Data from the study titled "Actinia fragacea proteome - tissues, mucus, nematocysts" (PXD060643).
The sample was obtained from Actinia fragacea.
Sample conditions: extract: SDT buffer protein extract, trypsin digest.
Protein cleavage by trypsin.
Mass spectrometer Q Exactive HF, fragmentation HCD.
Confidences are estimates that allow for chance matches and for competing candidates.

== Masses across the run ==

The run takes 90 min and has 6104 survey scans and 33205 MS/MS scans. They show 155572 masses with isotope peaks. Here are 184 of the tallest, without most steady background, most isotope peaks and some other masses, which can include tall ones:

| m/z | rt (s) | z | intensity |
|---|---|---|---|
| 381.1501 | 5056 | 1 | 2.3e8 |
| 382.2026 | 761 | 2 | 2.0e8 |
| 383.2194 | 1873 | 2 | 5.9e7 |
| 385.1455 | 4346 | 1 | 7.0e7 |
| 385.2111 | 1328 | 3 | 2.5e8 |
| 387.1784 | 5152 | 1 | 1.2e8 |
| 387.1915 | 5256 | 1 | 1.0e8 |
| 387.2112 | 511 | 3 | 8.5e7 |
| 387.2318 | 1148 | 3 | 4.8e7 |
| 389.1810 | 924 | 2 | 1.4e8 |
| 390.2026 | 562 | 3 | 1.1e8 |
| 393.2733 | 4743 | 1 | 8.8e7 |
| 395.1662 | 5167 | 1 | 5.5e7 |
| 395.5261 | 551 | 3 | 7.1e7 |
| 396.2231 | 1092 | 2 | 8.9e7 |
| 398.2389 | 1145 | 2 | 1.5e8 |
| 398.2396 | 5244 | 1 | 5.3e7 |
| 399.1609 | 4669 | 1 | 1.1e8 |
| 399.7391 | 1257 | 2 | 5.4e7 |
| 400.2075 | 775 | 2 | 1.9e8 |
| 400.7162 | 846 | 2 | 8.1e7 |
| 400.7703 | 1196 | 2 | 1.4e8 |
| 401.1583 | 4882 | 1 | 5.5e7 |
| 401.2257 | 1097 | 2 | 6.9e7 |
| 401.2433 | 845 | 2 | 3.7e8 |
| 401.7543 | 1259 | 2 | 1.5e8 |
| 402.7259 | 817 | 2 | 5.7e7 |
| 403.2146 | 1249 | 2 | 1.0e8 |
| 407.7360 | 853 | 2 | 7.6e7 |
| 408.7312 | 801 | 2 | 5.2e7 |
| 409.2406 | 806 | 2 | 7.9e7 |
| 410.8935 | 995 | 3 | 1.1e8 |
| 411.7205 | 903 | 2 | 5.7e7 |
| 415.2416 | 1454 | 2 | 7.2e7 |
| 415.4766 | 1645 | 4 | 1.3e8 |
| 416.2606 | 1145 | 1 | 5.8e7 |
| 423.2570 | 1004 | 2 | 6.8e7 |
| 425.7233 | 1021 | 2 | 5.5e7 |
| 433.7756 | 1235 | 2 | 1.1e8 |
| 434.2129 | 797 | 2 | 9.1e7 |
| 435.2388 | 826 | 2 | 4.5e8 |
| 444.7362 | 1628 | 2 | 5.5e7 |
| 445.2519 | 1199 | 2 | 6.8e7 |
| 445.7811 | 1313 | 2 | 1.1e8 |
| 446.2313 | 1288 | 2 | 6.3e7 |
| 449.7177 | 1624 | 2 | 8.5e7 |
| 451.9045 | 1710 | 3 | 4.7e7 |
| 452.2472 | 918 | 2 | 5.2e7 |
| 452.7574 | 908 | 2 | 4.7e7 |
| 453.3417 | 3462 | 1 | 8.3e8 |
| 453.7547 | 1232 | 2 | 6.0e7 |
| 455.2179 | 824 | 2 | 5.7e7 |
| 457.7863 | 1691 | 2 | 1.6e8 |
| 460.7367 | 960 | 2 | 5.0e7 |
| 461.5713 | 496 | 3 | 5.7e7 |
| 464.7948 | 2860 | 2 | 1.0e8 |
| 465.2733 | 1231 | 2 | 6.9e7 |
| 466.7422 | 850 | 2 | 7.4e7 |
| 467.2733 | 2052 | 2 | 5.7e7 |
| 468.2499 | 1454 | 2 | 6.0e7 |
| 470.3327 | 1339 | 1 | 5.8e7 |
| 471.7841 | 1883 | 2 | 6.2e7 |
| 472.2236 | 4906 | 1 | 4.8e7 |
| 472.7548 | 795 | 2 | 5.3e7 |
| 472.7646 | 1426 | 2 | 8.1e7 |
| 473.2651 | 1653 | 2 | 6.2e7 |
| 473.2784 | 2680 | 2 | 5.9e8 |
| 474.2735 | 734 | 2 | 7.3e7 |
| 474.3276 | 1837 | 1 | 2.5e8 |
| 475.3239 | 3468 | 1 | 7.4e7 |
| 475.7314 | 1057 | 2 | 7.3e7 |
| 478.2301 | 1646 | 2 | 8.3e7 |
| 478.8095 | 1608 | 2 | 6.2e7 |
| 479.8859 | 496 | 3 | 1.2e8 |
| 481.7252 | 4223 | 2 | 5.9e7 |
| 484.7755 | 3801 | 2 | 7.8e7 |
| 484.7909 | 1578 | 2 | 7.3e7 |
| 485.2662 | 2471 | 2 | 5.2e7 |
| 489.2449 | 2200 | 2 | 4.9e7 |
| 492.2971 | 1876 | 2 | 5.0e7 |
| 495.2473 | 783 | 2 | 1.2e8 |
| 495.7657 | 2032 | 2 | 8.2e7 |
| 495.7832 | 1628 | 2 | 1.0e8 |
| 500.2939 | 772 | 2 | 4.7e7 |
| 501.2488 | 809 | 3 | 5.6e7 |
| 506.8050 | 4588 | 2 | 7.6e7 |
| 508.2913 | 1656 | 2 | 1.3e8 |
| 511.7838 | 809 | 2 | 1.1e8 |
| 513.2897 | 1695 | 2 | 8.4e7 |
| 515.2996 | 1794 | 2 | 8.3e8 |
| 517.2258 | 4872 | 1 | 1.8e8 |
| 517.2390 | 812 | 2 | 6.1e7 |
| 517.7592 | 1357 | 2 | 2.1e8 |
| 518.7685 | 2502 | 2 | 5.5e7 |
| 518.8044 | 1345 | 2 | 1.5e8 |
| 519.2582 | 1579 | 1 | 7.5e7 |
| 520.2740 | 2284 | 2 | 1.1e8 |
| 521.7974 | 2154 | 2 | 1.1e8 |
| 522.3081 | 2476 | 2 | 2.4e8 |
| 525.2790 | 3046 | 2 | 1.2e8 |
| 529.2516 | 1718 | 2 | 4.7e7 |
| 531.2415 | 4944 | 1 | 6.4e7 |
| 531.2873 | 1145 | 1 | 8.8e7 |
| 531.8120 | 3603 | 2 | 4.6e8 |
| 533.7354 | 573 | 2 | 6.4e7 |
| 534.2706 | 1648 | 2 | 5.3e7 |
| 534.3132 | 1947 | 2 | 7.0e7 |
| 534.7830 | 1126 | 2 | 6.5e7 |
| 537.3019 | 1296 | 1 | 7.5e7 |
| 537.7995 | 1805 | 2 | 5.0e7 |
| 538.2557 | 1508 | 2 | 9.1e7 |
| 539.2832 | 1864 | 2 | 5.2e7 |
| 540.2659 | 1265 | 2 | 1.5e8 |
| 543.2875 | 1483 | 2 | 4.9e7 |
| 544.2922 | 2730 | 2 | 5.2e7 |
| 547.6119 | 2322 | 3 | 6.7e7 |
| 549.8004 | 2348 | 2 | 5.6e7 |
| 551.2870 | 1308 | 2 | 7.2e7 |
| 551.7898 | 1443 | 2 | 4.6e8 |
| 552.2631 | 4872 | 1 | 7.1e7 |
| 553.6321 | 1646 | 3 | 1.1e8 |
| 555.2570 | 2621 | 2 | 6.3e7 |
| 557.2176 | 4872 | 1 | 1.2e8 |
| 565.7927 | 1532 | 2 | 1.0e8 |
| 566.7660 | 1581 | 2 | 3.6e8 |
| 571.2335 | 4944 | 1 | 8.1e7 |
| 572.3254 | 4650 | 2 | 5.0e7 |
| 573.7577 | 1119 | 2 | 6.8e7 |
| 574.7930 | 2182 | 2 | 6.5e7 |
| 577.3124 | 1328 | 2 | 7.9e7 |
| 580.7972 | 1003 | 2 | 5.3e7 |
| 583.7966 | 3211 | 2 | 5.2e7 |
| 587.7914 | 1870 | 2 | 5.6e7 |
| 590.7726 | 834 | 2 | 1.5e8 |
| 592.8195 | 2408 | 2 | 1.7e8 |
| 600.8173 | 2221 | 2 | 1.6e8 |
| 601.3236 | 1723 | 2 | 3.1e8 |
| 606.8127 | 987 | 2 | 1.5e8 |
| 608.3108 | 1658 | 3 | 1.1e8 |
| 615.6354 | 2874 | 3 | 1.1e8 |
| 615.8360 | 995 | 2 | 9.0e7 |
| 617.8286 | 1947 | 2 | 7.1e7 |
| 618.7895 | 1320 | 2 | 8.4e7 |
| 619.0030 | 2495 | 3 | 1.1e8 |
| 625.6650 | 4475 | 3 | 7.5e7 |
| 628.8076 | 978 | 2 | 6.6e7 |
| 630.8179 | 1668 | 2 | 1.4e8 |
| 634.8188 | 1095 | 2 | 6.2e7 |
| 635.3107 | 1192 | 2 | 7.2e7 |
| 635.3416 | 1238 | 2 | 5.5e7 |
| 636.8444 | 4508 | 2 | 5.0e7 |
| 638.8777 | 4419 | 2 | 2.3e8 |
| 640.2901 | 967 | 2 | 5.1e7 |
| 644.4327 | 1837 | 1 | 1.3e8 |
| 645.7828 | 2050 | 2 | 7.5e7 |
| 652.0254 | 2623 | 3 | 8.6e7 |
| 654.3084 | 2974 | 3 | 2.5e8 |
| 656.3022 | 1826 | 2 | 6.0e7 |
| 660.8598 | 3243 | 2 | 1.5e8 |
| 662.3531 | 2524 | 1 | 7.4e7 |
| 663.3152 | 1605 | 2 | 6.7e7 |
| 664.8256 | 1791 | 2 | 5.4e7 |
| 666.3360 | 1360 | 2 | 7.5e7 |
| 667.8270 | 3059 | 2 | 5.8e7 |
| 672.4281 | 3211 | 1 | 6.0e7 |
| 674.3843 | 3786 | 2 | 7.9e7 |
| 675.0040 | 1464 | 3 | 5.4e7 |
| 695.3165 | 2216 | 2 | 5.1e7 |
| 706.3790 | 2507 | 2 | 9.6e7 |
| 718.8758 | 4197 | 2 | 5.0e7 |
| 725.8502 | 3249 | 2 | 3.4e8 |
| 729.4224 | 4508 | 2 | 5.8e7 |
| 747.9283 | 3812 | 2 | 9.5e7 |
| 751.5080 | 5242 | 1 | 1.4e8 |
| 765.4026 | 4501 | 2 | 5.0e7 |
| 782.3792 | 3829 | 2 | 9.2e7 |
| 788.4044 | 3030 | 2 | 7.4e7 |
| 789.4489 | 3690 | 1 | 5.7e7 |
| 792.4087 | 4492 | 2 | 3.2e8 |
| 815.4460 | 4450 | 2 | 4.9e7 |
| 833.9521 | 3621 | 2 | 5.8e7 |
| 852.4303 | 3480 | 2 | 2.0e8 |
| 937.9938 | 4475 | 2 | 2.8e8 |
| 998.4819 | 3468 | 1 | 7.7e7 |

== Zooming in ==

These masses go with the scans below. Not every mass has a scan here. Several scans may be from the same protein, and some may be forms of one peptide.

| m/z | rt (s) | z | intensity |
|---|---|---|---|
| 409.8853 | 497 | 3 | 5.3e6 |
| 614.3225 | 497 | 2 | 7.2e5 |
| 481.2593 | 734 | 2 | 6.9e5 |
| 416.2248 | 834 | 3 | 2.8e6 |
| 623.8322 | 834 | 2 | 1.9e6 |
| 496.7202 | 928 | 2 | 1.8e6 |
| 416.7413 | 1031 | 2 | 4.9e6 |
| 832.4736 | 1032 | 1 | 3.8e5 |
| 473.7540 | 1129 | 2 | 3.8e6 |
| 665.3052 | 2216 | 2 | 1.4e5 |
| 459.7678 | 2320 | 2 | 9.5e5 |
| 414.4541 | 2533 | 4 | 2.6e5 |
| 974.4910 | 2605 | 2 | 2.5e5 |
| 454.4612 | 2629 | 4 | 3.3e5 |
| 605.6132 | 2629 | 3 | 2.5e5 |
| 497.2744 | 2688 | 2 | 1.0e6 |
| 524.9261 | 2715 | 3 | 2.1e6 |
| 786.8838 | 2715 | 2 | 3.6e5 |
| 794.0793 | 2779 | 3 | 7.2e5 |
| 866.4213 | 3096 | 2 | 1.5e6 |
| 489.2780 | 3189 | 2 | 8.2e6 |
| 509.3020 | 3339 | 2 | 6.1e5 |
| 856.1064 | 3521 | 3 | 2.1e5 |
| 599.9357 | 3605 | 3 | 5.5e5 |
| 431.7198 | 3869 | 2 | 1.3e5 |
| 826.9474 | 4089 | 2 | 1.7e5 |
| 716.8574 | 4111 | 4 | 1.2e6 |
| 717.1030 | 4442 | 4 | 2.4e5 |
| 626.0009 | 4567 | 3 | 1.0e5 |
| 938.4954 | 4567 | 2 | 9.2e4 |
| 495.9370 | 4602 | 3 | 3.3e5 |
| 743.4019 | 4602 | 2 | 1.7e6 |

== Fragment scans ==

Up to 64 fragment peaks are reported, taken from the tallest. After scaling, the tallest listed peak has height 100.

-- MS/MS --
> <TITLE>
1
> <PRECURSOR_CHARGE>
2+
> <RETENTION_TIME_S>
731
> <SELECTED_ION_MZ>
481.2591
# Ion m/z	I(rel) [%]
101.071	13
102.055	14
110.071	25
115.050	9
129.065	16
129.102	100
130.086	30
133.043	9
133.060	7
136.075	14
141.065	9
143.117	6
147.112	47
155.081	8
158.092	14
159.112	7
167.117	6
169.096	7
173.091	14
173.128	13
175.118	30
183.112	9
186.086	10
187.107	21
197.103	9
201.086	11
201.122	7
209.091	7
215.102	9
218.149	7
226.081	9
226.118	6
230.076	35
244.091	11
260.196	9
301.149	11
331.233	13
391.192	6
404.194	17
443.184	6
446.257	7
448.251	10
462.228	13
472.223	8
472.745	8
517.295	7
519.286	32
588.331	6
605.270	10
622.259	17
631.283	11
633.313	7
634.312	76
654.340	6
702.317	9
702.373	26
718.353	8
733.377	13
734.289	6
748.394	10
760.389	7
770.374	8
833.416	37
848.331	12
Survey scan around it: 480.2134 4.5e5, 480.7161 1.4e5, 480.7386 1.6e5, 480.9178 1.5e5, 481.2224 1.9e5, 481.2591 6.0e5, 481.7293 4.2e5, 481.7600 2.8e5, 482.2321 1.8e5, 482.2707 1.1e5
Matched peaks: no assignments
Possible sequences: none found

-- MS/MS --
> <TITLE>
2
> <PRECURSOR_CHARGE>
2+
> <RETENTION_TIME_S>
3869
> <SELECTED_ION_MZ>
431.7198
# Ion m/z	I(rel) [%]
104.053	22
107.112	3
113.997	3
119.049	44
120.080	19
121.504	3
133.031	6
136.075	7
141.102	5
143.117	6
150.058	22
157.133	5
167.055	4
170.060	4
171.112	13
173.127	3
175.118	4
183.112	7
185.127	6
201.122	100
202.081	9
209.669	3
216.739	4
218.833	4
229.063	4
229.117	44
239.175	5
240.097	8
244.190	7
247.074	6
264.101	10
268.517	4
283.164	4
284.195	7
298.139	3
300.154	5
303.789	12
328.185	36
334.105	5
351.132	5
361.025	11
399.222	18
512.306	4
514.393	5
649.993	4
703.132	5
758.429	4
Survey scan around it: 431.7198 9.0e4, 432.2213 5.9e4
Matched peaks:
150.058	y1
264.101	y2
351.132	y3
229.117	b2
328.185	b3
399.222	b4
512.306	b5
247.074	y2-NH3
334.105	y3-NH3
201.122	a2
143.117	int. VA-CO
157.133	int. AL-CO
171.112	int. VA
185.127	int. AL
202.081	int. SN
284.195	int. LVA
104.053	Imm-M
Possible sequences:
1) DLVALSNM (confidence 99%)
From: Aminopeptidase (LOC116307796, A0A6P8J852, Actinia tenebrosa)

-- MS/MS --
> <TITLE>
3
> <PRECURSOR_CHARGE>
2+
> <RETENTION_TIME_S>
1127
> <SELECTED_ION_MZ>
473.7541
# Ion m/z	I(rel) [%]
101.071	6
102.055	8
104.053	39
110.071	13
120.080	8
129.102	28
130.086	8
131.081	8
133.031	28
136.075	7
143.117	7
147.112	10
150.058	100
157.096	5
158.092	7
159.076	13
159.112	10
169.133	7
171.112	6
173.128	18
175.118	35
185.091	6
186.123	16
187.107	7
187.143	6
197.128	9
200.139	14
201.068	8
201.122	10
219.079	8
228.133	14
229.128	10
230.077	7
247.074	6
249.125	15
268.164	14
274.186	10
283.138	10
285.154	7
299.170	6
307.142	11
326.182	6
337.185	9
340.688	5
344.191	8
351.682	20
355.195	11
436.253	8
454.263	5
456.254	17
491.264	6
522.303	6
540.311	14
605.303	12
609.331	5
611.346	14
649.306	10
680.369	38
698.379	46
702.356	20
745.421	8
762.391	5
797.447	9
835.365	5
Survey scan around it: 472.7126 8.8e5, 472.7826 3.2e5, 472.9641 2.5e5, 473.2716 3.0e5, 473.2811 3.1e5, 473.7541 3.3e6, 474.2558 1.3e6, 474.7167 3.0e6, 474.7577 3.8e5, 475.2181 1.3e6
Matched peaks:
150.058	y1
249.125	y2
159.076	b2
344.191	b4
540.311	b6
611.346	b7
698.379	b8
797.447	b9
326.182	b4-H2O
522.303	b6-H2O
680.369	b8-H2O
340.688	b8-H2O²⁺
131.081	a2
268.164	int. PVA
355.195	int. PVAS
454.263	int. PVASV
104.053	Imm-M
Possible sequences:
1) ASGKPVASVM (confidence 99%)
From: Aminopeptidase (LOC116307796, A0A6P8J852, Actinia tenebrosa)

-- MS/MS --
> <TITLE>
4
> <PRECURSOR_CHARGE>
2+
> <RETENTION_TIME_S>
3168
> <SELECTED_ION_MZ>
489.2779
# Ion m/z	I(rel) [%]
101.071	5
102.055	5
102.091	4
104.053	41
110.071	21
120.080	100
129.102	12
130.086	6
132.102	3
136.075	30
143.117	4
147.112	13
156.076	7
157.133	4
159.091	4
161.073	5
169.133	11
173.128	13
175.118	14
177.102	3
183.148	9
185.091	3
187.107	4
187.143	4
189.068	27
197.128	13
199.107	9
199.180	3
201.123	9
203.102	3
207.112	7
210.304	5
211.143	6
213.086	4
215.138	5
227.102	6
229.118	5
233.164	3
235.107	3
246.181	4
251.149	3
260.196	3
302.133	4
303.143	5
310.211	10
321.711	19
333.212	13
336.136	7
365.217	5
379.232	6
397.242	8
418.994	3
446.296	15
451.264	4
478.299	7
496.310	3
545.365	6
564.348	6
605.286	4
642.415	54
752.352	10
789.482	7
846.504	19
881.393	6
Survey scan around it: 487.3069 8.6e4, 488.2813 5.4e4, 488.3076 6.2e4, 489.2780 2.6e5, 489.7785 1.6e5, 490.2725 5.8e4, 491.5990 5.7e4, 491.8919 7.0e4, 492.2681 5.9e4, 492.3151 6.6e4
Matched peaks:
147.112	y1
246.181	y2
333.212	y3
446.296	y4
545.365	y5
642.415	y6
321.711	y6²⁺
789.482	y7
846.504	y8
189.068	b2
336.136	b3
129.102	y1-H2O
130.086	y1-NH3
215.138	y4-NH3²⁺
161.073	a2
169.133	int. PV-CO
173.128	int. LS-CO
187.107	int. SV
197.128	int. PV
201.123	int. LS
310.211	int. PVL
397.242	int. PVLS
496.310	int. PVLSV
104.053	Imm-M
120.080	Imm-F
Possible sequences:
1) MGFPVLSVK (confidence 99%)
From: Aminopeptidase (LOC116307796, A0A6P8J852, Actinia tenebrosa)

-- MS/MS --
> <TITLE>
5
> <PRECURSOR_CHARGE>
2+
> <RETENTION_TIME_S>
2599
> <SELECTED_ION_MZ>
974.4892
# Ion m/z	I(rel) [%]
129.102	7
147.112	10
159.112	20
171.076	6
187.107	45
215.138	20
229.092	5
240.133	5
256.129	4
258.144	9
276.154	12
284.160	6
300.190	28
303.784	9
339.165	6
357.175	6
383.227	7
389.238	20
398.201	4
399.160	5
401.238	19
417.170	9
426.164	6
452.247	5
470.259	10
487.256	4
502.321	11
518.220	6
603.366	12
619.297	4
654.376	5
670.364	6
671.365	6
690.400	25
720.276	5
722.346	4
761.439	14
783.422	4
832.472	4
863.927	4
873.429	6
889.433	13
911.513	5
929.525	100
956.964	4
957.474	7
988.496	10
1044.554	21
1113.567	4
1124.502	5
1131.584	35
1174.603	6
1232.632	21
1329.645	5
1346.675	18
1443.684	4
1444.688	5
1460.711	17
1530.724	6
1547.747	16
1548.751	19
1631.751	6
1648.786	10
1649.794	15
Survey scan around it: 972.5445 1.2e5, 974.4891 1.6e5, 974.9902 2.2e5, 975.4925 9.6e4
Matched peaks:
147.112	y1
276.154	y2
389.238	y3
502.321	y4
603.366	y5
690.400	y6
761.439	y7
832.472	y8
929.525	y9
1044.554	y10
1131.584	y11
1232.632	y12
1346.675	y13
1460.711	y14
1547.747	y15
1648.786	y16
187.107	b2
300.190	b3
401.238	b4
129.102	y1-H2O
258.144	y2-H2O
911.513	y9-H2O
1113.567	y11-H2O
1329.645	y13-NH3
1443.684	y14-NH3
722.346	y14-NH3²⁺
1530.724	y15-NH3
383.227	b4-H2O
470.259	b5-H2O
159.112	a2
215.138	int. IT
229.092	int. NN
240.133	int. PAA
417.170	int. TSNN
1444.688	y14-NH3 iso1
1548.751	y15 iso1
1649.794	y16 iso1
Possible sequences:
1) SVITSNNTSDPAASTLLEK (confidence 99%)
From: Aminopeptidase (LOC116307796, A0A6P8J852, Actinia tenebrosa)

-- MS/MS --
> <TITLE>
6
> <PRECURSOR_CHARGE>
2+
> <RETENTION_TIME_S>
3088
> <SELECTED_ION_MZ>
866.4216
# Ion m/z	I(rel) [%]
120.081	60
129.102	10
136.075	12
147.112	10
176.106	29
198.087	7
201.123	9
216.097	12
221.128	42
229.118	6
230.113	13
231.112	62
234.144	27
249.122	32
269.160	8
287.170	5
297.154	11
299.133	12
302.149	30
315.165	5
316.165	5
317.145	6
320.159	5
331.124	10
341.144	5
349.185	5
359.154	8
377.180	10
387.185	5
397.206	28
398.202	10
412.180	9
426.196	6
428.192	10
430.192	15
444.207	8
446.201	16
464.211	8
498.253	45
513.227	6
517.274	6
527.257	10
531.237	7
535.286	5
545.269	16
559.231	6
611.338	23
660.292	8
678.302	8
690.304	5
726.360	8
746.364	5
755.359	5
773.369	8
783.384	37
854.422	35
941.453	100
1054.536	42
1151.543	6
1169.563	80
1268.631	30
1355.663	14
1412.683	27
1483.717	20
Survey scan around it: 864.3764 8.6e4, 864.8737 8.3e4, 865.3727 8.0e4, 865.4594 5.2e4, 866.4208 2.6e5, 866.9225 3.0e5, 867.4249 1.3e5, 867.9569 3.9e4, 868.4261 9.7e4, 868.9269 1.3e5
Matched peaks:
147.112	y1
234.144	y2
397.206	y3
498.253	y4
611.338	y5
726.360	y6
783.384	y7
854.422	y8
941.453	y9
1054.536	y10
1169.563	y11
1268.631	y12
1355.663	y13
1412.683	y14
1483.717	y15
249.122	b2
320.159	b3
377.180	b4
464.211	b5
678.302	b7
129.102	y1-H2O
1151.543	y11-H2O
231.112	b2-H2O
302.149	b3-H2O
446.201	b5-H2O
545.269	b6-H2O
660.292	b7-H2O
221.128	a2
349.185	a4
198.087	int. AGS-H2O
201.123	int. IS
216.097	int. AGS
229.118	int. DI
230.113	int. TAG
315.165	int. AGSV
317.145	int. TAGS
331.124	int. SAGD
359.154	int. GSVD
387.185	int. DISA
120.081	Imm-F
136.075	Imm-Y
Possible sequences:
1) FTAGSVDISAGDITYSK (confidence 99%)
From: Aminopeptidase (LOC116307796, A0A6P8J852, Actinia tenebrosa)

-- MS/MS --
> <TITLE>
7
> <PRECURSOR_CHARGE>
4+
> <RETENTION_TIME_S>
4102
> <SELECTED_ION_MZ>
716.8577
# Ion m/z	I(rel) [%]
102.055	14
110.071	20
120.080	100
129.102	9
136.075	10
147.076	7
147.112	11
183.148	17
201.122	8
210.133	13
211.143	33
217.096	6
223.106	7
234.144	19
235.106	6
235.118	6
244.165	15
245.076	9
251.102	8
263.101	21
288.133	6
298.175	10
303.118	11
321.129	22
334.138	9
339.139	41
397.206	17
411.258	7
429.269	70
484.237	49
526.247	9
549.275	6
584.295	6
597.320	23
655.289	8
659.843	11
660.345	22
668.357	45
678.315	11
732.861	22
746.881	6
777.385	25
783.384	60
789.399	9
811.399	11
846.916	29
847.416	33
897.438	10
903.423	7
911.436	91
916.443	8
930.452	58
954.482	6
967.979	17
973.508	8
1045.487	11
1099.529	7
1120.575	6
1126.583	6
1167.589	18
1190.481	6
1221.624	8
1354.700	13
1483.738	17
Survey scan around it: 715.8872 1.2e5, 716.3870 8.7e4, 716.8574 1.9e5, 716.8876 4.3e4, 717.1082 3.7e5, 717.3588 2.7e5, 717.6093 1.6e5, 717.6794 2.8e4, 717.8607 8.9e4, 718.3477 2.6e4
Matched peaks:
147.112	y1
234.144	y2
397.206	y3
484.237	y4
597.320	y5
668.357	y6
783.384	y7
930.452	y8
339.139	b3
549.275	b5
678.315	b6
777.385	b7
973.508	b9
1167.589	b11
584.295	b11²⁺
732.861	b14²⁺
789.399	b15²⁺
846.916	b16²⁺
911.436	b17²⁺
967.979	b18²⁺
129.102	y1-H2O
321.129	b3-H2O
183.148	int. PI-CO
201.122	int. IS
211.143	int. PI
223.106	int. SY-CO
235.106	int. FD-CO
235.118	int. HP
245.076	int. DE
251.102	int. SY
263.101	int. FD
334.138	int. FDA
526.247	int. PAEID
655.289	int. PAEIDE
102.055	Imm-E
110.071	Imm-H
120.080	Imm-F
136.075	Imm-Y
847.416	b16²⁺ iso1
Possible sequences:
1) NSHPIEVPVGHPAEIDEIFDAISYSK (confidence 99%)
From: Aminopeptidase (LOC116307796, A0A6P8J852, Actinia tenebrosa)

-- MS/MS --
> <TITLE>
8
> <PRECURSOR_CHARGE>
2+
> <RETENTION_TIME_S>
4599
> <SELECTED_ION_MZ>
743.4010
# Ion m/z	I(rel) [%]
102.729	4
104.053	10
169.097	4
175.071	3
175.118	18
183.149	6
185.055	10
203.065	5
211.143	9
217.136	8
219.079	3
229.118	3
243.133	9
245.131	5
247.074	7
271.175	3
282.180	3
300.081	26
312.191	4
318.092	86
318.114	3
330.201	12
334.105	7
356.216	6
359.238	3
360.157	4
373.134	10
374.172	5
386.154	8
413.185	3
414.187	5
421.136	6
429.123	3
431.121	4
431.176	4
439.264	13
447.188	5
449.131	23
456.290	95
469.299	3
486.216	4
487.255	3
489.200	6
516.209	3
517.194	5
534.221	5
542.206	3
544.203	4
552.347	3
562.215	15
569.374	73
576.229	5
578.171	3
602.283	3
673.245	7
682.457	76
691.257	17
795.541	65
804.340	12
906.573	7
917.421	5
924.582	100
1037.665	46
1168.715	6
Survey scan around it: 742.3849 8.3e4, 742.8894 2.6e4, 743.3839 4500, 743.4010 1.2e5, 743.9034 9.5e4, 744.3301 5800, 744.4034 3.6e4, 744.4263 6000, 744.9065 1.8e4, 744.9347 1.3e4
Matched peaks:
175.118	y1
359.238	y3
456.290	y4
569.374	y5
682.457	y6
795.541	y7
924.582	y8
1037.665	y9
1168.715	y10
203.065	b2
318.092	b3
449.131	b4
562.215	b5
691.257	b6
804.340	b7
917.421	b8
271.175	y2-NH3
439.264	y4-NH3
552.347	y5-NH3
906.573	y8-H2O
185.055	b2-H2O
300.081	b3-H2O
431.121	b4-H2O
544.203	b5-H2O
673.245	b6-H2O
175.071	a2
421.136	a4
534.221	a5
169.097	int. PA
183.149	int. LP-CO
211.143	int. LP
217.136	int. ML-CO
219.079	int. DM-CO
243.133	int. LE
245.131	int. ML
247.074	int. DM
282.180	int. LPA
334.105	int. SDM
356.216	int. LEL
360.157	int. DML
374.172	int. MLE
447.188	int. SDML
469.299	int. LELL
487.255	int. MLEL
489.200	int. DMLE
104.053	Imm-M
Possible sequences:
1) DSDMLELLLPAIR (confidence 99%)
From: Aminopeptidase (LOC116307796, A0A6P8J852, Actinia tenebrosa)

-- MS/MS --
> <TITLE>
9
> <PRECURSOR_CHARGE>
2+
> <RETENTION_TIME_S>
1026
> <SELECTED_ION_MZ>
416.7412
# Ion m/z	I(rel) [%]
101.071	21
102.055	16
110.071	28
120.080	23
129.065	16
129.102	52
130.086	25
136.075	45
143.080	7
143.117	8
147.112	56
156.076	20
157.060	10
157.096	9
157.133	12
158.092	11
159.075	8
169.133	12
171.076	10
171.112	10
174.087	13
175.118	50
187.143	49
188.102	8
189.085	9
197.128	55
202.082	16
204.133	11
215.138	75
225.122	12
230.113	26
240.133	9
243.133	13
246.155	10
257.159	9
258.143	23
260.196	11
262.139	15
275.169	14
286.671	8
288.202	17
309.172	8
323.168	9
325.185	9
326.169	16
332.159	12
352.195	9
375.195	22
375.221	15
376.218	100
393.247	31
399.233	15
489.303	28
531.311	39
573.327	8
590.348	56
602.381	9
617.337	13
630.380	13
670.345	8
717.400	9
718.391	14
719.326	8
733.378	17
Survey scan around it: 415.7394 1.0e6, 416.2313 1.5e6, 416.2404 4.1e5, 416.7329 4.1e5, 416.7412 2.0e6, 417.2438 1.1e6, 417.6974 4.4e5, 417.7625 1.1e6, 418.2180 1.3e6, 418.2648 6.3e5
Matched peaks:
147.112	y1
275.169	y2
376.218	y3
489.303	y4
590.348	y5
243.133	b2
129.102	y1-H2O
130.086	y1-NH3
257.159	y2-H2O
258.143	y2-NH3
573.327	y5-NH3
286.671	y5-H2O²⁺
225.122	b2-H2O
326.169	b3-H2O
102.055	a1
215.138	a2
101.071	Imm-Q
Possible sequences:
1) ELTITQK (confidence 99%)
From: Aminopeptidase (LOC116307796, A0A6P8J852, Actinia tenebrosa)

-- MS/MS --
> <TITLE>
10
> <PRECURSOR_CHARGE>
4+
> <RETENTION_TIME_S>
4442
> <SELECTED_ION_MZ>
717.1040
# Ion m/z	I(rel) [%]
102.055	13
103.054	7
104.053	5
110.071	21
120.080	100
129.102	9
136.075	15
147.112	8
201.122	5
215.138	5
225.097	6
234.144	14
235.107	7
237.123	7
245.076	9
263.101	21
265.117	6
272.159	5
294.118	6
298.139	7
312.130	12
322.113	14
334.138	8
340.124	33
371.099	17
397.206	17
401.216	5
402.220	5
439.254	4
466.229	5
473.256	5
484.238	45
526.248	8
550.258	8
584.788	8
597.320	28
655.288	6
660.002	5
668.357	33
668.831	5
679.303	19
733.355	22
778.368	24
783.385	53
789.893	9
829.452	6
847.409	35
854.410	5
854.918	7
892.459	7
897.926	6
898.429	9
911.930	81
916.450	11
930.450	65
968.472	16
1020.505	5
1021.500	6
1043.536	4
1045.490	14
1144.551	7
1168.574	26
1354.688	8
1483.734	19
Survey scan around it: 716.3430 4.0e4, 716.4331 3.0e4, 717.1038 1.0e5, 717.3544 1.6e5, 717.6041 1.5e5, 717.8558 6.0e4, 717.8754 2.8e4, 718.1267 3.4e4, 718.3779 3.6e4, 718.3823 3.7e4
Against scan 7, the neutral mass is about 0.99 Da heavier. Shared peaks include that scan's y1, y2, y3, y4, y5, y6, y7 and y8. Shifted by that mass: that scan's b3 to 340.124, b5 to 550.258, b6 to 679.303, b7 to 778.368, b11 to 1168.574.
Matched peaks:
147.112	y1
234.144	y2
397.206	y3
484.238	y4
597.320	y5
668.357	y6
783.385	y7
930.450	y8
1043.536	y9
340.124	b3
550.258	b5
679.303	b6
778.368	b7
1168.574	b11
584.788	b11²⁺
668.831	b13²⁺
733.355	b14²⁺
789.893	b15²⁺
847.409	b16²⁺
911.930	b17²⁺
968.472	b18²⁺
129.102	y1-H2O
466.229	y4-H2O
322.113	b3-H2O
312.130	a3
201.122	int. IS
225.097	int. SH
235.107	int. FD-CO
245.076	int. DE
263.101	int. FD
272.159	int. AIS
298.139	int. PAE
334.138	int. FDA
439.254	int. PIEV
526.248	int. PAEID
655.288	int. PAEIDE
102.055	Imm-E
110.071	Imm-H
120.080	Imm-F
136.075	Imm-Y
Possible sequences:
1) N[Deamidated]SHPIEVPVGHPAEIDEIFDAISYSK (confidence 98%)
From: Aminopeptidase (LOC116307796, A0A6P8J852, Actinia tenebrosa)

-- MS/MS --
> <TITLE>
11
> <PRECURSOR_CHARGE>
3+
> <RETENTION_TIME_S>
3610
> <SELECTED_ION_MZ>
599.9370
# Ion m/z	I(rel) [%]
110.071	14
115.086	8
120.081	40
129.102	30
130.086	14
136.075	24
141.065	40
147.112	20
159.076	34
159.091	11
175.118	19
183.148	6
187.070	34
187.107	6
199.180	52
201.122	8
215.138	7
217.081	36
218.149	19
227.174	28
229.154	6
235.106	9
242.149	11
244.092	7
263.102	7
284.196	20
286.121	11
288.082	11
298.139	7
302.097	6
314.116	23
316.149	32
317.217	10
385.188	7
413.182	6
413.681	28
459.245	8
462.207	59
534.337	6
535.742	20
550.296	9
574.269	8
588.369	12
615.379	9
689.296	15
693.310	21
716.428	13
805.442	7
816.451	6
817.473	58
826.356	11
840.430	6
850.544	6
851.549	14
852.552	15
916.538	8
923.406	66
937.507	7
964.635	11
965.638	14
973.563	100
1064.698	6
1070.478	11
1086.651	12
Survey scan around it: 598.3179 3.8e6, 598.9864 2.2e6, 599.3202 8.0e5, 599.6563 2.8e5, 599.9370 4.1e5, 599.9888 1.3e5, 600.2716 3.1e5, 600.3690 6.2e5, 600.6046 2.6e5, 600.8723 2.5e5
Matched peaks:
175.118	y1
459.245	y3
574.269	y4
689.296	y5
826.356	y6
413.681	y6²⁺
923.406	y7
462.207	y7²⁺
1070.478	y8
535.742	y8²⁺
693.310	y11²⁺
314.116	b3
413.182	b4
286.121	a3
385.188	a4
298.139	int. VSE-H2O
316.149	int. VSE
110.071	Imm-H
120.081	Imm-F
Possible sequences:
1) C[Pyro-carbamidomethyl]GLVSEVFPHDDFHR (confidence 70%)
2) something unlisted (confidence 30%)
From: Enoyl-CoA delta isomerase 2, mitochondrial-like (LOC116303967, A0A6P8IT68, Actinia tenebrosa), if the peptide is right

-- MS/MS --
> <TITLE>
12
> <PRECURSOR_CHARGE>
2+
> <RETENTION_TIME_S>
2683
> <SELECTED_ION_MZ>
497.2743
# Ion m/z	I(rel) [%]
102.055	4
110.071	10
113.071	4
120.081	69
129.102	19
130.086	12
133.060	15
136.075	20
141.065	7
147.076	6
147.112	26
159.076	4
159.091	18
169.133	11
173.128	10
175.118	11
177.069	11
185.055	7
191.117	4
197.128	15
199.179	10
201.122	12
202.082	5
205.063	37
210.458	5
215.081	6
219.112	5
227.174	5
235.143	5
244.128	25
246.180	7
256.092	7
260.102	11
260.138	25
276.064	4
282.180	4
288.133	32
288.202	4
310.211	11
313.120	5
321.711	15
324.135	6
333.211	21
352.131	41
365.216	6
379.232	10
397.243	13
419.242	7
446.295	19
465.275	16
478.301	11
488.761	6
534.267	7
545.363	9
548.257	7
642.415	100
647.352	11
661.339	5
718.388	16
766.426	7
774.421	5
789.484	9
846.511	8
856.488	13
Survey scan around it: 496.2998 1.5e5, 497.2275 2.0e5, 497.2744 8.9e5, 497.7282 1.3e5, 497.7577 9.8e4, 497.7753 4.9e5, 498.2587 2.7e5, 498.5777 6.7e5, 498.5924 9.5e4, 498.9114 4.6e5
Compared with scan 4, this peptide measures about 15.99 Da heavier. The peaks in common include scan 4's y2, y3, y4, y5, y6, y6²⁺, y7 and y8. Moved by the same mass: that scan's b2 to 205.063, b3 to 352.131.
Matched peaks:
147.112	y1
246.180	y2
333.211	y3
446.295	y4
545.363	y5
642.415	y6
321.711	y6²⁺
789.484	y7
846.511	y8
205.063	b2
352.131	b3
548.257	b5
661.339	b6
129.102	y1-H2O
130.086	y1-NH3
141.065	b2-CH4SO
288.133	b3-CH4SO
177.069	a2
324.135	a3
465.275	parent-CH4SO²⁺
488.761	parent-NH3²⁺
169.133	int. PV-CO
173.128	int. LS-CO
197.128	int. PV
201.122	int. LS
310.211	int. PVL
397.243	int. PVLS
120.081	Imm-F
Possible sequences:
1) M[Oxidation]GFPVLSVK (confidence 99%)
From: Aminopeptidase (LOC116307796, A0A6P8J852, Actinia tenebrosa)

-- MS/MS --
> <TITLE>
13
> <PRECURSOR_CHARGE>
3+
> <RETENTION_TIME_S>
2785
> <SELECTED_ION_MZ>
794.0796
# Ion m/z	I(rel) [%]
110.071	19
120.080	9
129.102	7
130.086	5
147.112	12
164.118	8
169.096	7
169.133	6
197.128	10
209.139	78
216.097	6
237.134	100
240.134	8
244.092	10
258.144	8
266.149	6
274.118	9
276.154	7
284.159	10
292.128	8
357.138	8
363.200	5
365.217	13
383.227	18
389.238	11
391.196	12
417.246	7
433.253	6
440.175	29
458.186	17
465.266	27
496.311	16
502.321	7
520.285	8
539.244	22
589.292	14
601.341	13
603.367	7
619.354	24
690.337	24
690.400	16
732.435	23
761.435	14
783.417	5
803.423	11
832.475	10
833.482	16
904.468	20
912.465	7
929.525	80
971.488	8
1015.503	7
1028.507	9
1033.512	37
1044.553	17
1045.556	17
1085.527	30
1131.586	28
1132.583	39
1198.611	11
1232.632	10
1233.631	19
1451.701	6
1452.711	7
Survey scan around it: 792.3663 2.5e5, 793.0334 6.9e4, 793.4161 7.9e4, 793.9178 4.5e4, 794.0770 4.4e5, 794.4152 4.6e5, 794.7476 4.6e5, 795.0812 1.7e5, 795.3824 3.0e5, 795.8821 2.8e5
Against scan 5, the neutral mass is about 432.25 Da heavier. Shared peaks include that scan's y5, y6, y7, y8, y9, y10, y11 and y12. Moved by the same mass: that scan's b2 to 619.354 (b6 here), b3 to 732.435 (b7 here), b4 to 833.482 (b8 here).
Matched peaks:
147.112	y1
276.154	y2
389.238	y3
502.321	y4
603.367	y5
690.400	y6
761.435	y7
832.475	y8
929.525	y9
465.266	y9²⁺
1044.553	y10
1131.586	y11
1232.632	y12
237.134	b2
433.253	b4
520.285	b5
619.354	b6
732.435	b7
833.482	b8
417.246	b8²⁺
1451.701	b14
129.102	y1-H2O
130.086	y1-NH3
258.144	y2-H2O
601.341	b6-H2O
209.139	a2
169.096	int. PA
169.133	int. VP-CO
197.128	int. VP
216.097	int. NT
240.134	int. PAA
266.149	int. PVS-H2O
284.159	int. PVS
383.227	int. VPVS
496.311	int. PVSVI
110.071	Imm-H
1045.556	y10 iso1
1132.583	y11 iso1
1452.711	b14 iso1
Possible sequences:
1) HVPVSVITSNNTSDPAASTLLEK (confidence 99%)
From: Aminopeptidase (LOC116307796, A0A6P8J852, Actinia tenebrosa)

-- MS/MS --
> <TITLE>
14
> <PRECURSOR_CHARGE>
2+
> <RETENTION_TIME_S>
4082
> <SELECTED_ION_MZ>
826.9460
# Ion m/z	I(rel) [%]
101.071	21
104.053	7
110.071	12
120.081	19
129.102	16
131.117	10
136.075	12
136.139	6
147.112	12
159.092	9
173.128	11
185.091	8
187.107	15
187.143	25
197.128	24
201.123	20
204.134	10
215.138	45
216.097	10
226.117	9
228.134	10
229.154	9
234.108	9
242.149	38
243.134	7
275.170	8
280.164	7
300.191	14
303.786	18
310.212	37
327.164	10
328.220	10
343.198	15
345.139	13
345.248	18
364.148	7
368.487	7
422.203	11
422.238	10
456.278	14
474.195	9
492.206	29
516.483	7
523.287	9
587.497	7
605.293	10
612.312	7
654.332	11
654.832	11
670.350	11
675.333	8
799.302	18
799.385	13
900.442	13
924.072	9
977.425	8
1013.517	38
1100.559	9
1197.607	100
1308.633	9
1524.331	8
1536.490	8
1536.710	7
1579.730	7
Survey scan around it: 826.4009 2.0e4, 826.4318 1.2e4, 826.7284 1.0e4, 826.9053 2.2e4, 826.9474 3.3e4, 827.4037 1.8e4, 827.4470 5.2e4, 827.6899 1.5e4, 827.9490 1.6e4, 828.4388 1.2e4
Matched peaks:
147.112	y1
204.134	y2
275.170	y3
422.238	y4
523.287	y5
670.350	y6
799.385	y7
900.442	y8
1013.517	y9
1100.559	y10
1197.607	y11
215.138	b2
328.220	b3
456.278	b4
129.102	y1-H2O
187.107	y2-NH3
1308.633	y12-NH3
654.332	y12-H2O²⁺
654.832	y12-NH3²⁺
197.128	b2-H2O
310.212	b3-H2O
187.143	a2
173.128	int. SL-CO
185.091	int. PS
201.123	int. SL
226.117	int. QP
242.149	int. LQ
343.198	int. TLQ
675.333	int. PSLTEF
101.071	Imm-Q
120.081	Imm-F
Possible sequences:
1) LTLQPSLTEFTFAGK (confidence 99%)
From: Aminopeptidase (LOC116307796, A0A6P8J852, Actinia tenebrosa)

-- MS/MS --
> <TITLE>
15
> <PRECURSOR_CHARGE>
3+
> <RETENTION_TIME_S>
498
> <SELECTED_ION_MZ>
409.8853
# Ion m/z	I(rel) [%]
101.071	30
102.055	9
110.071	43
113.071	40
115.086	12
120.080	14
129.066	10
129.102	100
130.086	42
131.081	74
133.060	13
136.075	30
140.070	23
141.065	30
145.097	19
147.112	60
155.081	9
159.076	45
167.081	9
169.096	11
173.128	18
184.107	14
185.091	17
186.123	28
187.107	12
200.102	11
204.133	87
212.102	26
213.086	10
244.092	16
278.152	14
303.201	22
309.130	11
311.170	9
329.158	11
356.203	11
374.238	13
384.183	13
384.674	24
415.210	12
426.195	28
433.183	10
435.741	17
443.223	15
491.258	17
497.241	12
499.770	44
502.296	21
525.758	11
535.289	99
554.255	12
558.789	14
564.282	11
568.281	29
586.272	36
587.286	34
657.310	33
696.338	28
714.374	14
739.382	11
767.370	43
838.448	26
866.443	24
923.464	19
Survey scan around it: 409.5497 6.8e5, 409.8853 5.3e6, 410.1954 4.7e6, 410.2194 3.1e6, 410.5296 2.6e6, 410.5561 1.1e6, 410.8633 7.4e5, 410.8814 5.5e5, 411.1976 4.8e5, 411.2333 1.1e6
Matched peaks:
147.112	y1
204.133	y2
303.201	y3
374.238	y4
502.296	y6
714.374	y8
435.741	y9²⁺
499.770	y10²⁺
535.289	y11²⁺
159.076	b2
129.102	y1-H2O
130.086	y1-NH3
186.123	y2-H2O
187.107	y2-NH3
491.258	y10-NH3²⁺
141.065	b2-H2O
212.102	b3-H2O
497.241	b5-NH3
131.081	a2
200.102	int. GAA
244.092	int. N[Deamidated]GA
356.203	int. AQR
101.071	Imm-Q
Possible sequences:
1) GTAQRPN[Deamidated]GAAVGK (confidence 98%)
From: small monomeric GTPase (LOC116296690, A0A6P8HYX7, Actinia tenebrosa)

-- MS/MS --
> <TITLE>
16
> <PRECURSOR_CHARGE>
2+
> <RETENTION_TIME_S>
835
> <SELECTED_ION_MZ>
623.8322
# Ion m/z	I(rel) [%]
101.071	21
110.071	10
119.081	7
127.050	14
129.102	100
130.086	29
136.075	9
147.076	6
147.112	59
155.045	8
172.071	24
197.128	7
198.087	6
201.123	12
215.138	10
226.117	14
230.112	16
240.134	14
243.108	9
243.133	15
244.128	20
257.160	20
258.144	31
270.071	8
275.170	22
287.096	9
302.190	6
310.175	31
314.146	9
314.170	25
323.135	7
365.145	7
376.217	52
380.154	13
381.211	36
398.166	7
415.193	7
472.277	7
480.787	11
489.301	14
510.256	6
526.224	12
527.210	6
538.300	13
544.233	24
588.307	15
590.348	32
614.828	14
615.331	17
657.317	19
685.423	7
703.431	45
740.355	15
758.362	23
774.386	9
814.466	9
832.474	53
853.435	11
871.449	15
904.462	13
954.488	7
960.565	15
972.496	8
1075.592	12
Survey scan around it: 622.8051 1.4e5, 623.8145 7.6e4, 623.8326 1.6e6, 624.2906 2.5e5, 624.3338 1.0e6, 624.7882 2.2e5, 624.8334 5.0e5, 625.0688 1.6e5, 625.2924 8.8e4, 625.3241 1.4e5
Relative to scan 9, the neutral mass is about 414.18 Da heavier. Shared peaks include scan 9's y1, y2, y3, y4 and y5. Shifted by that mass: scan 9's b2 to 657.317 (b6 here).
Matched peaks:
147.112	y1
275.170	y2
376.217	y3
489.301	y4
590.348	y5
703.431	y6
832.474	y7
960.565	y8
480.787	y8²⁺
1075.592	y9
538.300	y9²⁺
172.071	b2
287.096	b3
415.193	b4
544.233	b5
657.317	b6
758.362	b7
871.449	b8
972.496	b9
129.102	y1-H2O
130.086	y1-NH3
257.160	y2-H2O
258.144	y2-NH3
472.277	y4-NH3
685.423	y6-H2O
814.466	y7-H2O
155.045	b2-NH3
270.071	b3-NH3
398.166	b4-NH3
526.224	b5-H2O
527.210	b5-NH3
740.355	b7-H2O
853.435	b8-H2O
954.488	b9-H2O
614.828	parent-H2O²⁺
197.128	int. LT-H2O
215.138	int. LT
230.112	int. TQ
243.133	int. EL
244.128	int. DK
101.071	Imm-Q
615.331	parent-H2O²⁺ iso1
Possible sequences:
1) GNDKELTITQK (confidence 99%)
From: Aminopeptidase (LOC116307796, A0A6P8J852, Actinia tenebrosa)

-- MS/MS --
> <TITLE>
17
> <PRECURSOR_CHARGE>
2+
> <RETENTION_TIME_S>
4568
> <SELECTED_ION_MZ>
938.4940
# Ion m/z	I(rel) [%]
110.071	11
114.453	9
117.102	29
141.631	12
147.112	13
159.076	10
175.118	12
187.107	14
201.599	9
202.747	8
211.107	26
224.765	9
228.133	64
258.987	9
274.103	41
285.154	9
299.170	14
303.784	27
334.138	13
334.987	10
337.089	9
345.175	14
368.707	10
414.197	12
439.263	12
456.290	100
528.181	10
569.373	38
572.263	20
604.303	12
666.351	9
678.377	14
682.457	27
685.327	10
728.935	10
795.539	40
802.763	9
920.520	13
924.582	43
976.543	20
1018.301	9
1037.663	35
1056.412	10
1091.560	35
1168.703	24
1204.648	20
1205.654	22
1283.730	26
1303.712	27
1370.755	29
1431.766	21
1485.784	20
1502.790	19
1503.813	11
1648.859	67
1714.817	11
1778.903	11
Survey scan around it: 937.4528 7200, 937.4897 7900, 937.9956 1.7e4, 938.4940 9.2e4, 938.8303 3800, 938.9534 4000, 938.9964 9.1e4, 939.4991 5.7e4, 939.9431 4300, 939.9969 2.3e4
Relative to scan 8, this peptide measures about 390.19 Da heavier. Shared peaks include that scan's y1, y4, y5, y6, y7, y8, y9 and y10.
Matched peaks:
175.118	y1
456.290	y4
569.373	y5
682.457	y6
795.539	y7
924.582	y8
1037.663	y9
1168.703	y10
1283.730	y11
1370.755	y12
1485.784	y13
1648.859	y14
228.133	b2
439.263	y4-NH3
211.107	b2-NH3
Possible sequences:
1) VQYDSDMLELLLPAIR (confidence 99%)
From: Aminopeptidase (LOC116307796, A0A6P8J852, Actinia tenebrosa)

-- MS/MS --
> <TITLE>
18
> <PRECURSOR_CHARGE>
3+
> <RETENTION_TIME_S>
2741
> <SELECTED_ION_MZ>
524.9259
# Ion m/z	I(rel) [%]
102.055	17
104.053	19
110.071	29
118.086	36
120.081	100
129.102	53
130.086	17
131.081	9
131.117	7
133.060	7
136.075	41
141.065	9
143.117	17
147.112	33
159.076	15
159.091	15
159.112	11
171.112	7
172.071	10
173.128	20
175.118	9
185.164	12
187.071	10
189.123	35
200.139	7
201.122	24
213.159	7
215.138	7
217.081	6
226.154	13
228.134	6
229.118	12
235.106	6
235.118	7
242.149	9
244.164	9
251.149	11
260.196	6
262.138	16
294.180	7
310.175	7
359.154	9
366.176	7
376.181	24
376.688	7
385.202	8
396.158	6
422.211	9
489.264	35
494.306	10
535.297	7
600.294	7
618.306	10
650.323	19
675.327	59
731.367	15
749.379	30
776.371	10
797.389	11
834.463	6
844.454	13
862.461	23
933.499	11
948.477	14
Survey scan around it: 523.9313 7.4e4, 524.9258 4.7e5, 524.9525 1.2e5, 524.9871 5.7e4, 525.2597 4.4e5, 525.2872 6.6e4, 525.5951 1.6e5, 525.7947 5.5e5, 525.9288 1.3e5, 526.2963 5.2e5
Matched peaks:
147.112	y1
262.138	y2
376.181	y3
489.264	y4
618.306	y5
675.327	y6
776.371	y7
172.071	b2
422.211	b4
535.297	b5
650.323	b6
797.389	b7
129.102	y1-H2O
130.086	y1-NH3
359.154	y3-NH3
600.294	y5-H2O
131.081	int. TG-CO
141.065	int. TG-H2O
159.076	int. TG
187.071	int. GE
200.139	int. NL-CO
201.122	int. LD-CO
228.134	int. NL
229.118	int. LD
251.149	int. LH
366.176	int. HLD
102.055	Imm-E
110.071	Imm-H
120.081	Imm-F
Possible sequences:
1) GNLHLDFTGELNDK (confidence 99%)
From: Aminopeptidase (LOC116307796, A0A6P8J852, Actinia tenebrosa)

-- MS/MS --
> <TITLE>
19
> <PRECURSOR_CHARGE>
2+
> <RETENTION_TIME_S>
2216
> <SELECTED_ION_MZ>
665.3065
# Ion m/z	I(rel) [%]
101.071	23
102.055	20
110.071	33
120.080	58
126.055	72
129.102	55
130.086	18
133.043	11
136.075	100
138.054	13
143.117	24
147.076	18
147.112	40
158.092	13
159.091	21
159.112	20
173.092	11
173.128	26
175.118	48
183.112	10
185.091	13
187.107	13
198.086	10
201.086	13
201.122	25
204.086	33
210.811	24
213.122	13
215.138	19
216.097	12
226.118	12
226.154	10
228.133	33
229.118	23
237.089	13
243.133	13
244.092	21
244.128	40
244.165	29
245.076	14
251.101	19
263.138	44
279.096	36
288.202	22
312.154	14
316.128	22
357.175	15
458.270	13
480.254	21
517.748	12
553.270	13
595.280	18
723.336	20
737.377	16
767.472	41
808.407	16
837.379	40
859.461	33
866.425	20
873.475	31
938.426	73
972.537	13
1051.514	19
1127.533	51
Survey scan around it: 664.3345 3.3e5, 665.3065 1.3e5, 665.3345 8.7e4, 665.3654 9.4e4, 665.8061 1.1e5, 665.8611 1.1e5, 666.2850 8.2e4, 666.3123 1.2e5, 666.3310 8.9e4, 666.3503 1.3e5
Matched peaks:
175.118	y1
480.254	y4
595.280	y5
723.336	y6
837.379	y7
938.426	y8
1051.514	y9
279.096	b2
158.092	y1-NH3
517.748	y9-NH3²⁺
251.101	a2
101.071	Imm-Q
120.080	Imm-F
136.075	Imm-Y
Possible sequences:
1) YDITNQDTFGR (confidence 99%)
From: small monomeric GTPase (LOC116296690, A0A6P8HYX7, Actinia tenebrosa)

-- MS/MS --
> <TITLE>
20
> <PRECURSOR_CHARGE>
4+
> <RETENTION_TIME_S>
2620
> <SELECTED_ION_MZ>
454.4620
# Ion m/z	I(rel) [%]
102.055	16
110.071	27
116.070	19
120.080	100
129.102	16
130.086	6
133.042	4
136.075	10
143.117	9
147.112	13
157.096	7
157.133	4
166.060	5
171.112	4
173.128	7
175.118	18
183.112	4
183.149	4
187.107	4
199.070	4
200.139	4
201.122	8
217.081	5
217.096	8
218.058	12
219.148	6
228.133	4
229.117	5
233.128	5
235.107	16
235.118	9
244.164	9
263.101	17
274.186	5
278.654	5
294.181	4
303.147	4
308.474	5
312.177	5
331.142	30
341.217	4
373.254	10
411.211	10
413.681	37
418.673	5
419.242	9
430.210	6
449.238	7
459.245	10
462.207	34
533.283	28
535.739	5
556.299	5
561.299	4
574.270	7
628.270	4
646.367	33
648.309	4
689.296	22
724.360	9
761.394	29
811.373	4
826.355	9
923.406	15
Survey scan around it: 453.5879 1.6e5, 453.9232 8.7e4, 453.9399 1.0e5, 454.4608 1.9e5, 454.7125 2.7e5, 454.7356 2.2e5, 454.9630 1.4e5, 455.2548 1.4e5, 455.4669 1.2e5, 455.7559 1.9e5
Matched peaks:
175.118	y1
312.177	y2
459.245	y3
574.270	y4
689.296	y5
826.355	y6
413.681	y6²⁺
923.406	y7
462.207	y7²⁺
308.474	y7³⁺
535.739	y8²⁺
218.058	b2
331.142	b3
430.210	b4
628.270	b6-H2O
133.042	a1
303.147	a3
143.117	int. GL-CO
171.112	int. GL
187.107	int. VS
199.070	int. SE-H2O
201.122	int. EV-CO
217.081	int. SE
229.117	int. EV
235.107	int. DF-CO
235.118	int. PH
263.101	int. DF
102.055	Imm-E
110.071	Imm-H
120.080	Imm-F
Possible sequences:
1) C[Carbamidomethyl]GLVSEVFPHDDFHR (confidence 99%)
From: Enoyl-CoA delta isomerase 2, mitochondrial-like (LOC116303967, A0A6P8IT68, Actinia tenebrosa)

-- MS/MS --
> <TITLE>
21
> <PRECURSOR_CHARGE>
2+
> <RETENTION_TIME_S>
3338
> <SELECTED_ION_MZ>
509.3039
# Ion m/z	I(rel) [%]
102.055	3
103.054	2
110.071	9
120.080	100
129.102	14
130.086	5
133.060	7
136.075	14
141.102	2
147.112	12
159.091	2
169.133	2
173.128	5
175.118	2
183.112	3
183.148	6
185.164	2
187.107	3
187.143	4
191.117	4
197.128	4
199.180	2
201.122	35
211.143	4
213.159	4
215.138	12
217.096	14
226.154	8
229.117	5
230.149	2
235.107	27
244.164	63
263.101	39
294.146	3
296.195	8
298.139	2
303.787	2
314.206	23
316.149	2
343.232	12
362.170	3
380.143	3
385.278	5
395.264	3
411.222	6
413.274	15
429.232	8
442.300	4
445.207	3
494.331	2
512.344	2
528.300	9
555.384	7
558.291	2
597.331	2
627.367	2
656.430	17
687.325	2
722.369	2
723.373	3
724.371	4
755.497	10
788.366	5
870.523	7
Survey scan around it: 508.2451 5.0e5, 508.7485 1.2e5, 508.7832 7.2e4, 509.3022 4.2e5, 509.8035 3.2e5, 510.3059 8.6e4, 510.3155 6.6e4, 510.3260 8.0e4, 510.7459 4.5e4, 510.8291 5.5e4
Matched peaks:
147.112	y1
244.164	y2
343.232	y3
442.300	y4
555.384	y5
656.430	y6
755.497	y7
870.523	y8
263.101	b2
362.170	b3
129.102	y1-H2O
130.086	y1-NH3
226.154	y2-H2O
445.207	b4-H2O
558.291	b5-H2O
235.107	a2
169.133	int. VP-CO
173.128	int. VT-CO
183.112	int. VT-H2O
185.164	int. LV-CO
187.143	int. TL-CO
197.128	int. VP
201.122	int. VT
213.159	int. LV
215.138	int. TL
296.195	int. VVP
298.139	int. DVT-H2O
314.206	int. VTL
316.149	int. DVT
413.274	int. VTLV
429.232	int. DVTL
120.080	Imm-F
Possible sequences:
1) FDVTLVVPK (confidence 99%)
From: Aminopeptidase (LOC116307796, A0A6P8J852, Actinia tenebrosa)

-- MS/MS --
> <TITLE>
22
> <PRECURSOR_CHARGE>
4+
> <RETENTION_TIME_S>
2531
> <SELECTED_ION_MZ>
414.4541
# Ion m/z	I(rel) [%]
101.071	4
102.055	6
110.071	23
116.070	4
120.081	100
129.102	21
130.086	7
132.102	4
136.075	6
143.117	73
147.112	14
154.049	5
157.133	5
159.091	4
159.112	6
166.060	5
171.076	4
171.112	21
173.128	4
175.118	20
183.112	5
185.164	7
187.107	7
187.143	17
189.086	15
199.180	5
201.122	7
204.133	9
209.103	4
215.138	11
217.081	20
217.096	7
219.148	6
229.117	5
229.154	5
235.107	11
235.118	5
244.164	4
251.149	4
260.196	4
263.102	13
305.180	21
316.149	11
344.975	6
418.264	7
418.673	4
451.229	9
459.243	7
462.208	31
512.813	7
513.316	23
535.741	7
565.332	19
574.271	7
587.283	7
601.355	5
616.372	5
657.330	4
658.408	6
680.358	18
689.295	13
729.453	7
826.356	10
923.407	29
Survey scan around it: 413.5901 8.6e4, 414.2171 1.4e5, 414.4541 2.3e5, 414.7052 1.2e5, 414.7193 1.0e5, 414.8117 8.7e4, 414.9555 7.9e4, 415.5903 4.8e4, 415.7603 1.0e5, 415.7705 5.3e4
Against scan 20, the neutral mass is about 160.03 Da lighter. Shared peaks include that scan's y1, y3, y4, y5, y6, y7, y7²⁺ and y8²⁺. Shifted by that mass: that scan's b3 to 171.112 (b2 here).
Matched peaks:
175.118	y1
459.243	y3
574.271	y4
689.295	y5
826.356	y6
923.407	y7
462.208	y7²⁺
535.741	y8²⁺
171.112	b2
143.117	a2
159.112	int. VS-CO
187.107	int. VS
189.086	int. SE-CO
201.122	int. EV-CO
217.081	int. SE
229.117	int. EV
235.107	int. DF-CO
235.118	int. PH
263.102	int. DF
316.149	int. VSE
102.055	Imm-E
110.071	Imm-H
120.081	Imm-F
Possible sequences:
1) GLVSEVFPHDDFHR (confidence 99%)
From: Enoyl-CoA delta isomerase 2, mitochondrial-like (LOC116303967, A0A6P8IT68, Actinia tenebrosa)

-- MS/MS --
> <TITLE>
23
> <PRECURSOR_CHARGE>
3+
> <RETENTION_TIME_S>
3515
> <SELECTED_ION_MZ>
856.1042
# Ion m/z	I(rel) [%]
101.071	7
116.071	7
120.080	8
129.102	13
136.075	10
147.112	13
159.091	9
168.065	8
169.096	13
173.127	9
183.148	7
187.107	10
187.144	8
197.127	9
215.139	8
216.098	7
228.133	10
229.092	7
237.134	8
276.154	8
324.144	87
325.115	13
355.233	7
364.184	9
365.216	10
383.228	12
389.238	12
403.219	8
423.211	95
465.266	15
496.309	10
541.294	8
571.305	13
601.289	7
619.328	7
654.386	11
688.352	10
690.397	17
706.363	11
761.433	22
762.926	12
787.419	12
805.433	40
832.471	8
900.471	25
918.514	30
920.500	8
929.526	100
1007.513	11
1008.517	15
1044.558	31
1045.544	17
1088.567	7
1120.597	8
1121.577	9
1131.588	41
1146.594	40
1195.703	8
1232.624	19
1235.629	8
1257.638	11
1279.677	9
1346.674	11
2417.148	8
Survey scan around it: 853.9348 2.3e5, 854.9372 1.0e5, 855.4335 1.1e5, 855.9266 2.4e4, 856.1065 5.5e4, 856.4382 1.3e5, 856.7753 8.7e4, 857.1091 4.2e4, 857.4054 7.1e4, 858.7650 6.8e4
Relative to scan 13, the neutral mass is about 186.07 Da heavier. Shared peaks include scan 13's y6, y7, y8, y9, y9²⁺, y10, y11 and y12. Shifted by that mass: scan 13's b2 to 423.211 (b3 here), b4 to 619.328 (b5 here), b5 to 706.363 (b6 here), b6 to 805.433 (b7 here), b7 to 918.514 (b8 here).
Matched peaks:
147.112	y1
276.154	y2
389.238	y3
690.397	y6
761.433	y7
832.471	y8
929.526	y9
465.266	y9²⁺
1044.558	y10
1131.588	y11
1232.624	y12
1346.674	y13
324.144	b2
423.211	b3
619.328	b5
706.363	b6
805.433	b7
403.219	b7²⁺
918.514	b8
129.102	y1-H2O
688.352	b6-H2O
787.419	b7-H2O
169.096	int. PA
187.107	int. VS
187.144	int. IT-CO
197.127	int. VP
215.139	int. IT
216.098	int. NT
229.092	int. NN
237.134	int. HV
383.228	int. VPVS
496.309	int. PVSVI
541.294	int. PAASTL
159.091	Imm-W
Possible sequences:
1) WHVPVSVITSNNTSDPAASTLLEK (confidence 99%)
From: Aminopeptidase (LOC116307796, A0A6P8J852, Actinia tenebrosa)

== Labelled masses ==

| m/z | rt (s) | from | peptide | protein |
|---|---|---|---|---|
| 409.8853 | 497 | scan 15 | GTAQRPN[Deamidated]GAAVGK | small monomeric GTPase (A0A6P8HYX7) |
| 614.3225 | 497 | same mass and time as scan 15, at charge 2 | GTAQRPN[Deamidated]GAAVGK | small monomeric GTPase (A0A6P8HYX7) |
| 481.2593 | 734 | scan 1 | unlabelled | - |
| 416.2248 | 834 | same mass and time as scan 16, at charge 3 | GNDKELTITQK | Aminopeptidase (A0A6P8J852) |
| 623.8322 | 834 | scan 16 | GNDKELTITQK | Aminopeptidase (A0A6P8J852) |
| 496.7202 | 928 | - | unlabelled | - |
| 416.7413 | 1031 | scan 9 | ELTITQK | Aminopeptidase (A0A6P8J852) |
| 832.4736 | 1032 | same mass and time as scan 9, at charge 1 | ELTITQK | Aminopeptidase (A0A6P8J852) |
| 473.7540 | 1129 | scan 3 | ASGKPVASVM | Aminopeptidase (A0A6P8J852) |
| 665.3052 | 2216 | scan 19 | YDITNQDTFGR | small monomeric GTPase (A0A6P8HYX7) |
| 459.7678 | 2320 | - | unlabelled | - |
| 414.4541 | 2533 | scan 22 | GLVSEVFPHDDFHR | Enoyl-CoA delta isomerase 2, mitochondrial-like (A0A6P8IT68) |
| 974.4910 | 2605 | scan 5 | SVITSNNTSDPAASTLLEK | Aminopeptidase (A0A6P8J852) |
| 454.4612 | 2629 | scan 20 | C[Carbamidomethyl]GLVSEVFPHDDFHR | Enoyl-CoA delta isomerase 2, mitochondrial-like (A0A6P8IT68) |
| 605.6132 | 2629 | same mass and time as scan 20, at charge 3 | C[Carbamidomethyl]GLVSEVFPHDDFHR | Enoyl-CoA delta isomerase 2, mitochondrial-like (A0A6P8IT68) |
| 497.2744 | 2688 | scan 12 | M[Oxidation]GFPVLSVK | Aminopeptidase (A0A6P8J852) |
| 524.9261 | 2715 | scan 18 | GNLHLDFTGELNDK | Aminopeptidase (A0A6P8J852) |
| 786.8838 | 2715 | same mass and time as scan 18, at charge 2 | GNLHLDFTGELNDK | Aminopeptidase (A0A6P8J852) |
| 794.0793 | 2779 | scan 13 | HVPVSVITSNNTSDPAASTLLEK | Aminopeptidase (A0A6P8J852) |
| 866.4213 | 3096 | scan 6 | FTAGSVDISAGDITYSK | Aminopeptidase (A0A6P8J852) |
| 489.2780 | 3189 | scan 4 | MGFPVLSVK | Aminopeptidase (A0A6P8J852) |
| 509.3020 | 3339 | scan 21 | FDVTLVVPK | Aminopeptidase (A0A6P8J852) |
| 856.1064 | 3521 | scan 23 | WHVPVSVITSNNTSDPAASTLLEK | Aminopeptidase (A0A6P8J852) |
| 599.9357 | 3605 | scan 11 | C[Pyro-carbamidomethyl]GLVSEVFPHDDFHR (uncertain) | Enoyl-CoA delta isomerase 2, mitochondrial-like (A0A6P8IT68), if the peptide is right |
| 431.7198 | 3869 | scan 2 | DLVALSNM | Aminopeptidase (A0A6P8J852) |
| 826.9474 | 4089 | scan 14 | LTLQPSLTEFTFAGK | Aminopeptidase (A0A6P8J852) |
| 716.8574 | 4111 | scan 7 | NSHPIEVPVGHPAEIDEIFDAISYSK | Aminopeptidase (A0A6P8J852) |
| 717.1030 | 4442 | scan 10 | N[Deamidated]SHPIEVPVGHPAEIDEIFDAISYSK | Aminopeptidase (A0A6P8J852) |
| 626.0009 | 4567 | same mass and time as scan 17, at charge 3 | VQYDSDMLELLLPAIR | Aminopeptidase (A0A6P8J852) |
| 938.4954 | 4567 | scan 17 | VQYDSDMLELLLPAIR | Aminopeptidase (A0A6P8J852) |
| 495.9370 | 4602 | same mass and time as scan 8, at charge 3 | DSDMLELLLPAIR | Aminopeptidase (A0A6P8J852) |
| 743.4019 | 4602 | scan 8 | DSDMLELLLPAIR | Aminopeptidase (A0A6P8J852) |

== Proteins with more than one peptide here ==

- Scans 2, 3, 4, 5, 6, 7, 8, 9, 10, 12, 13, 14, 16, 17, 18, 21 and 23: 15 peptides of Aminopeptidase (LOC116307796, A0A6P8J852, Actinia tenebrosa). These scans cover residues 65-79, 107-123, 141-154, 198-214, 413-438, 483-492, 499-507, 512-522, 537-560 and 588-603 of its 910 residues.
- Scans 15 and 19: 2 peptides of small monomeric GTPase (LOC116296690, A0A6P8HYX7, Actinia tenebrosa). These scans cover residues 5-17 and 100-110 of its 216 residues.
- Scans 20 and 22: 2 peptides of Enoyl-CoA delta isomerase 2, mitochondrial-like (LOC116303967, A0A6P8IT68, Actinia tenebrosa). These scans cover residues 316-330 of its 395 residues. Scan 11 may belong here too.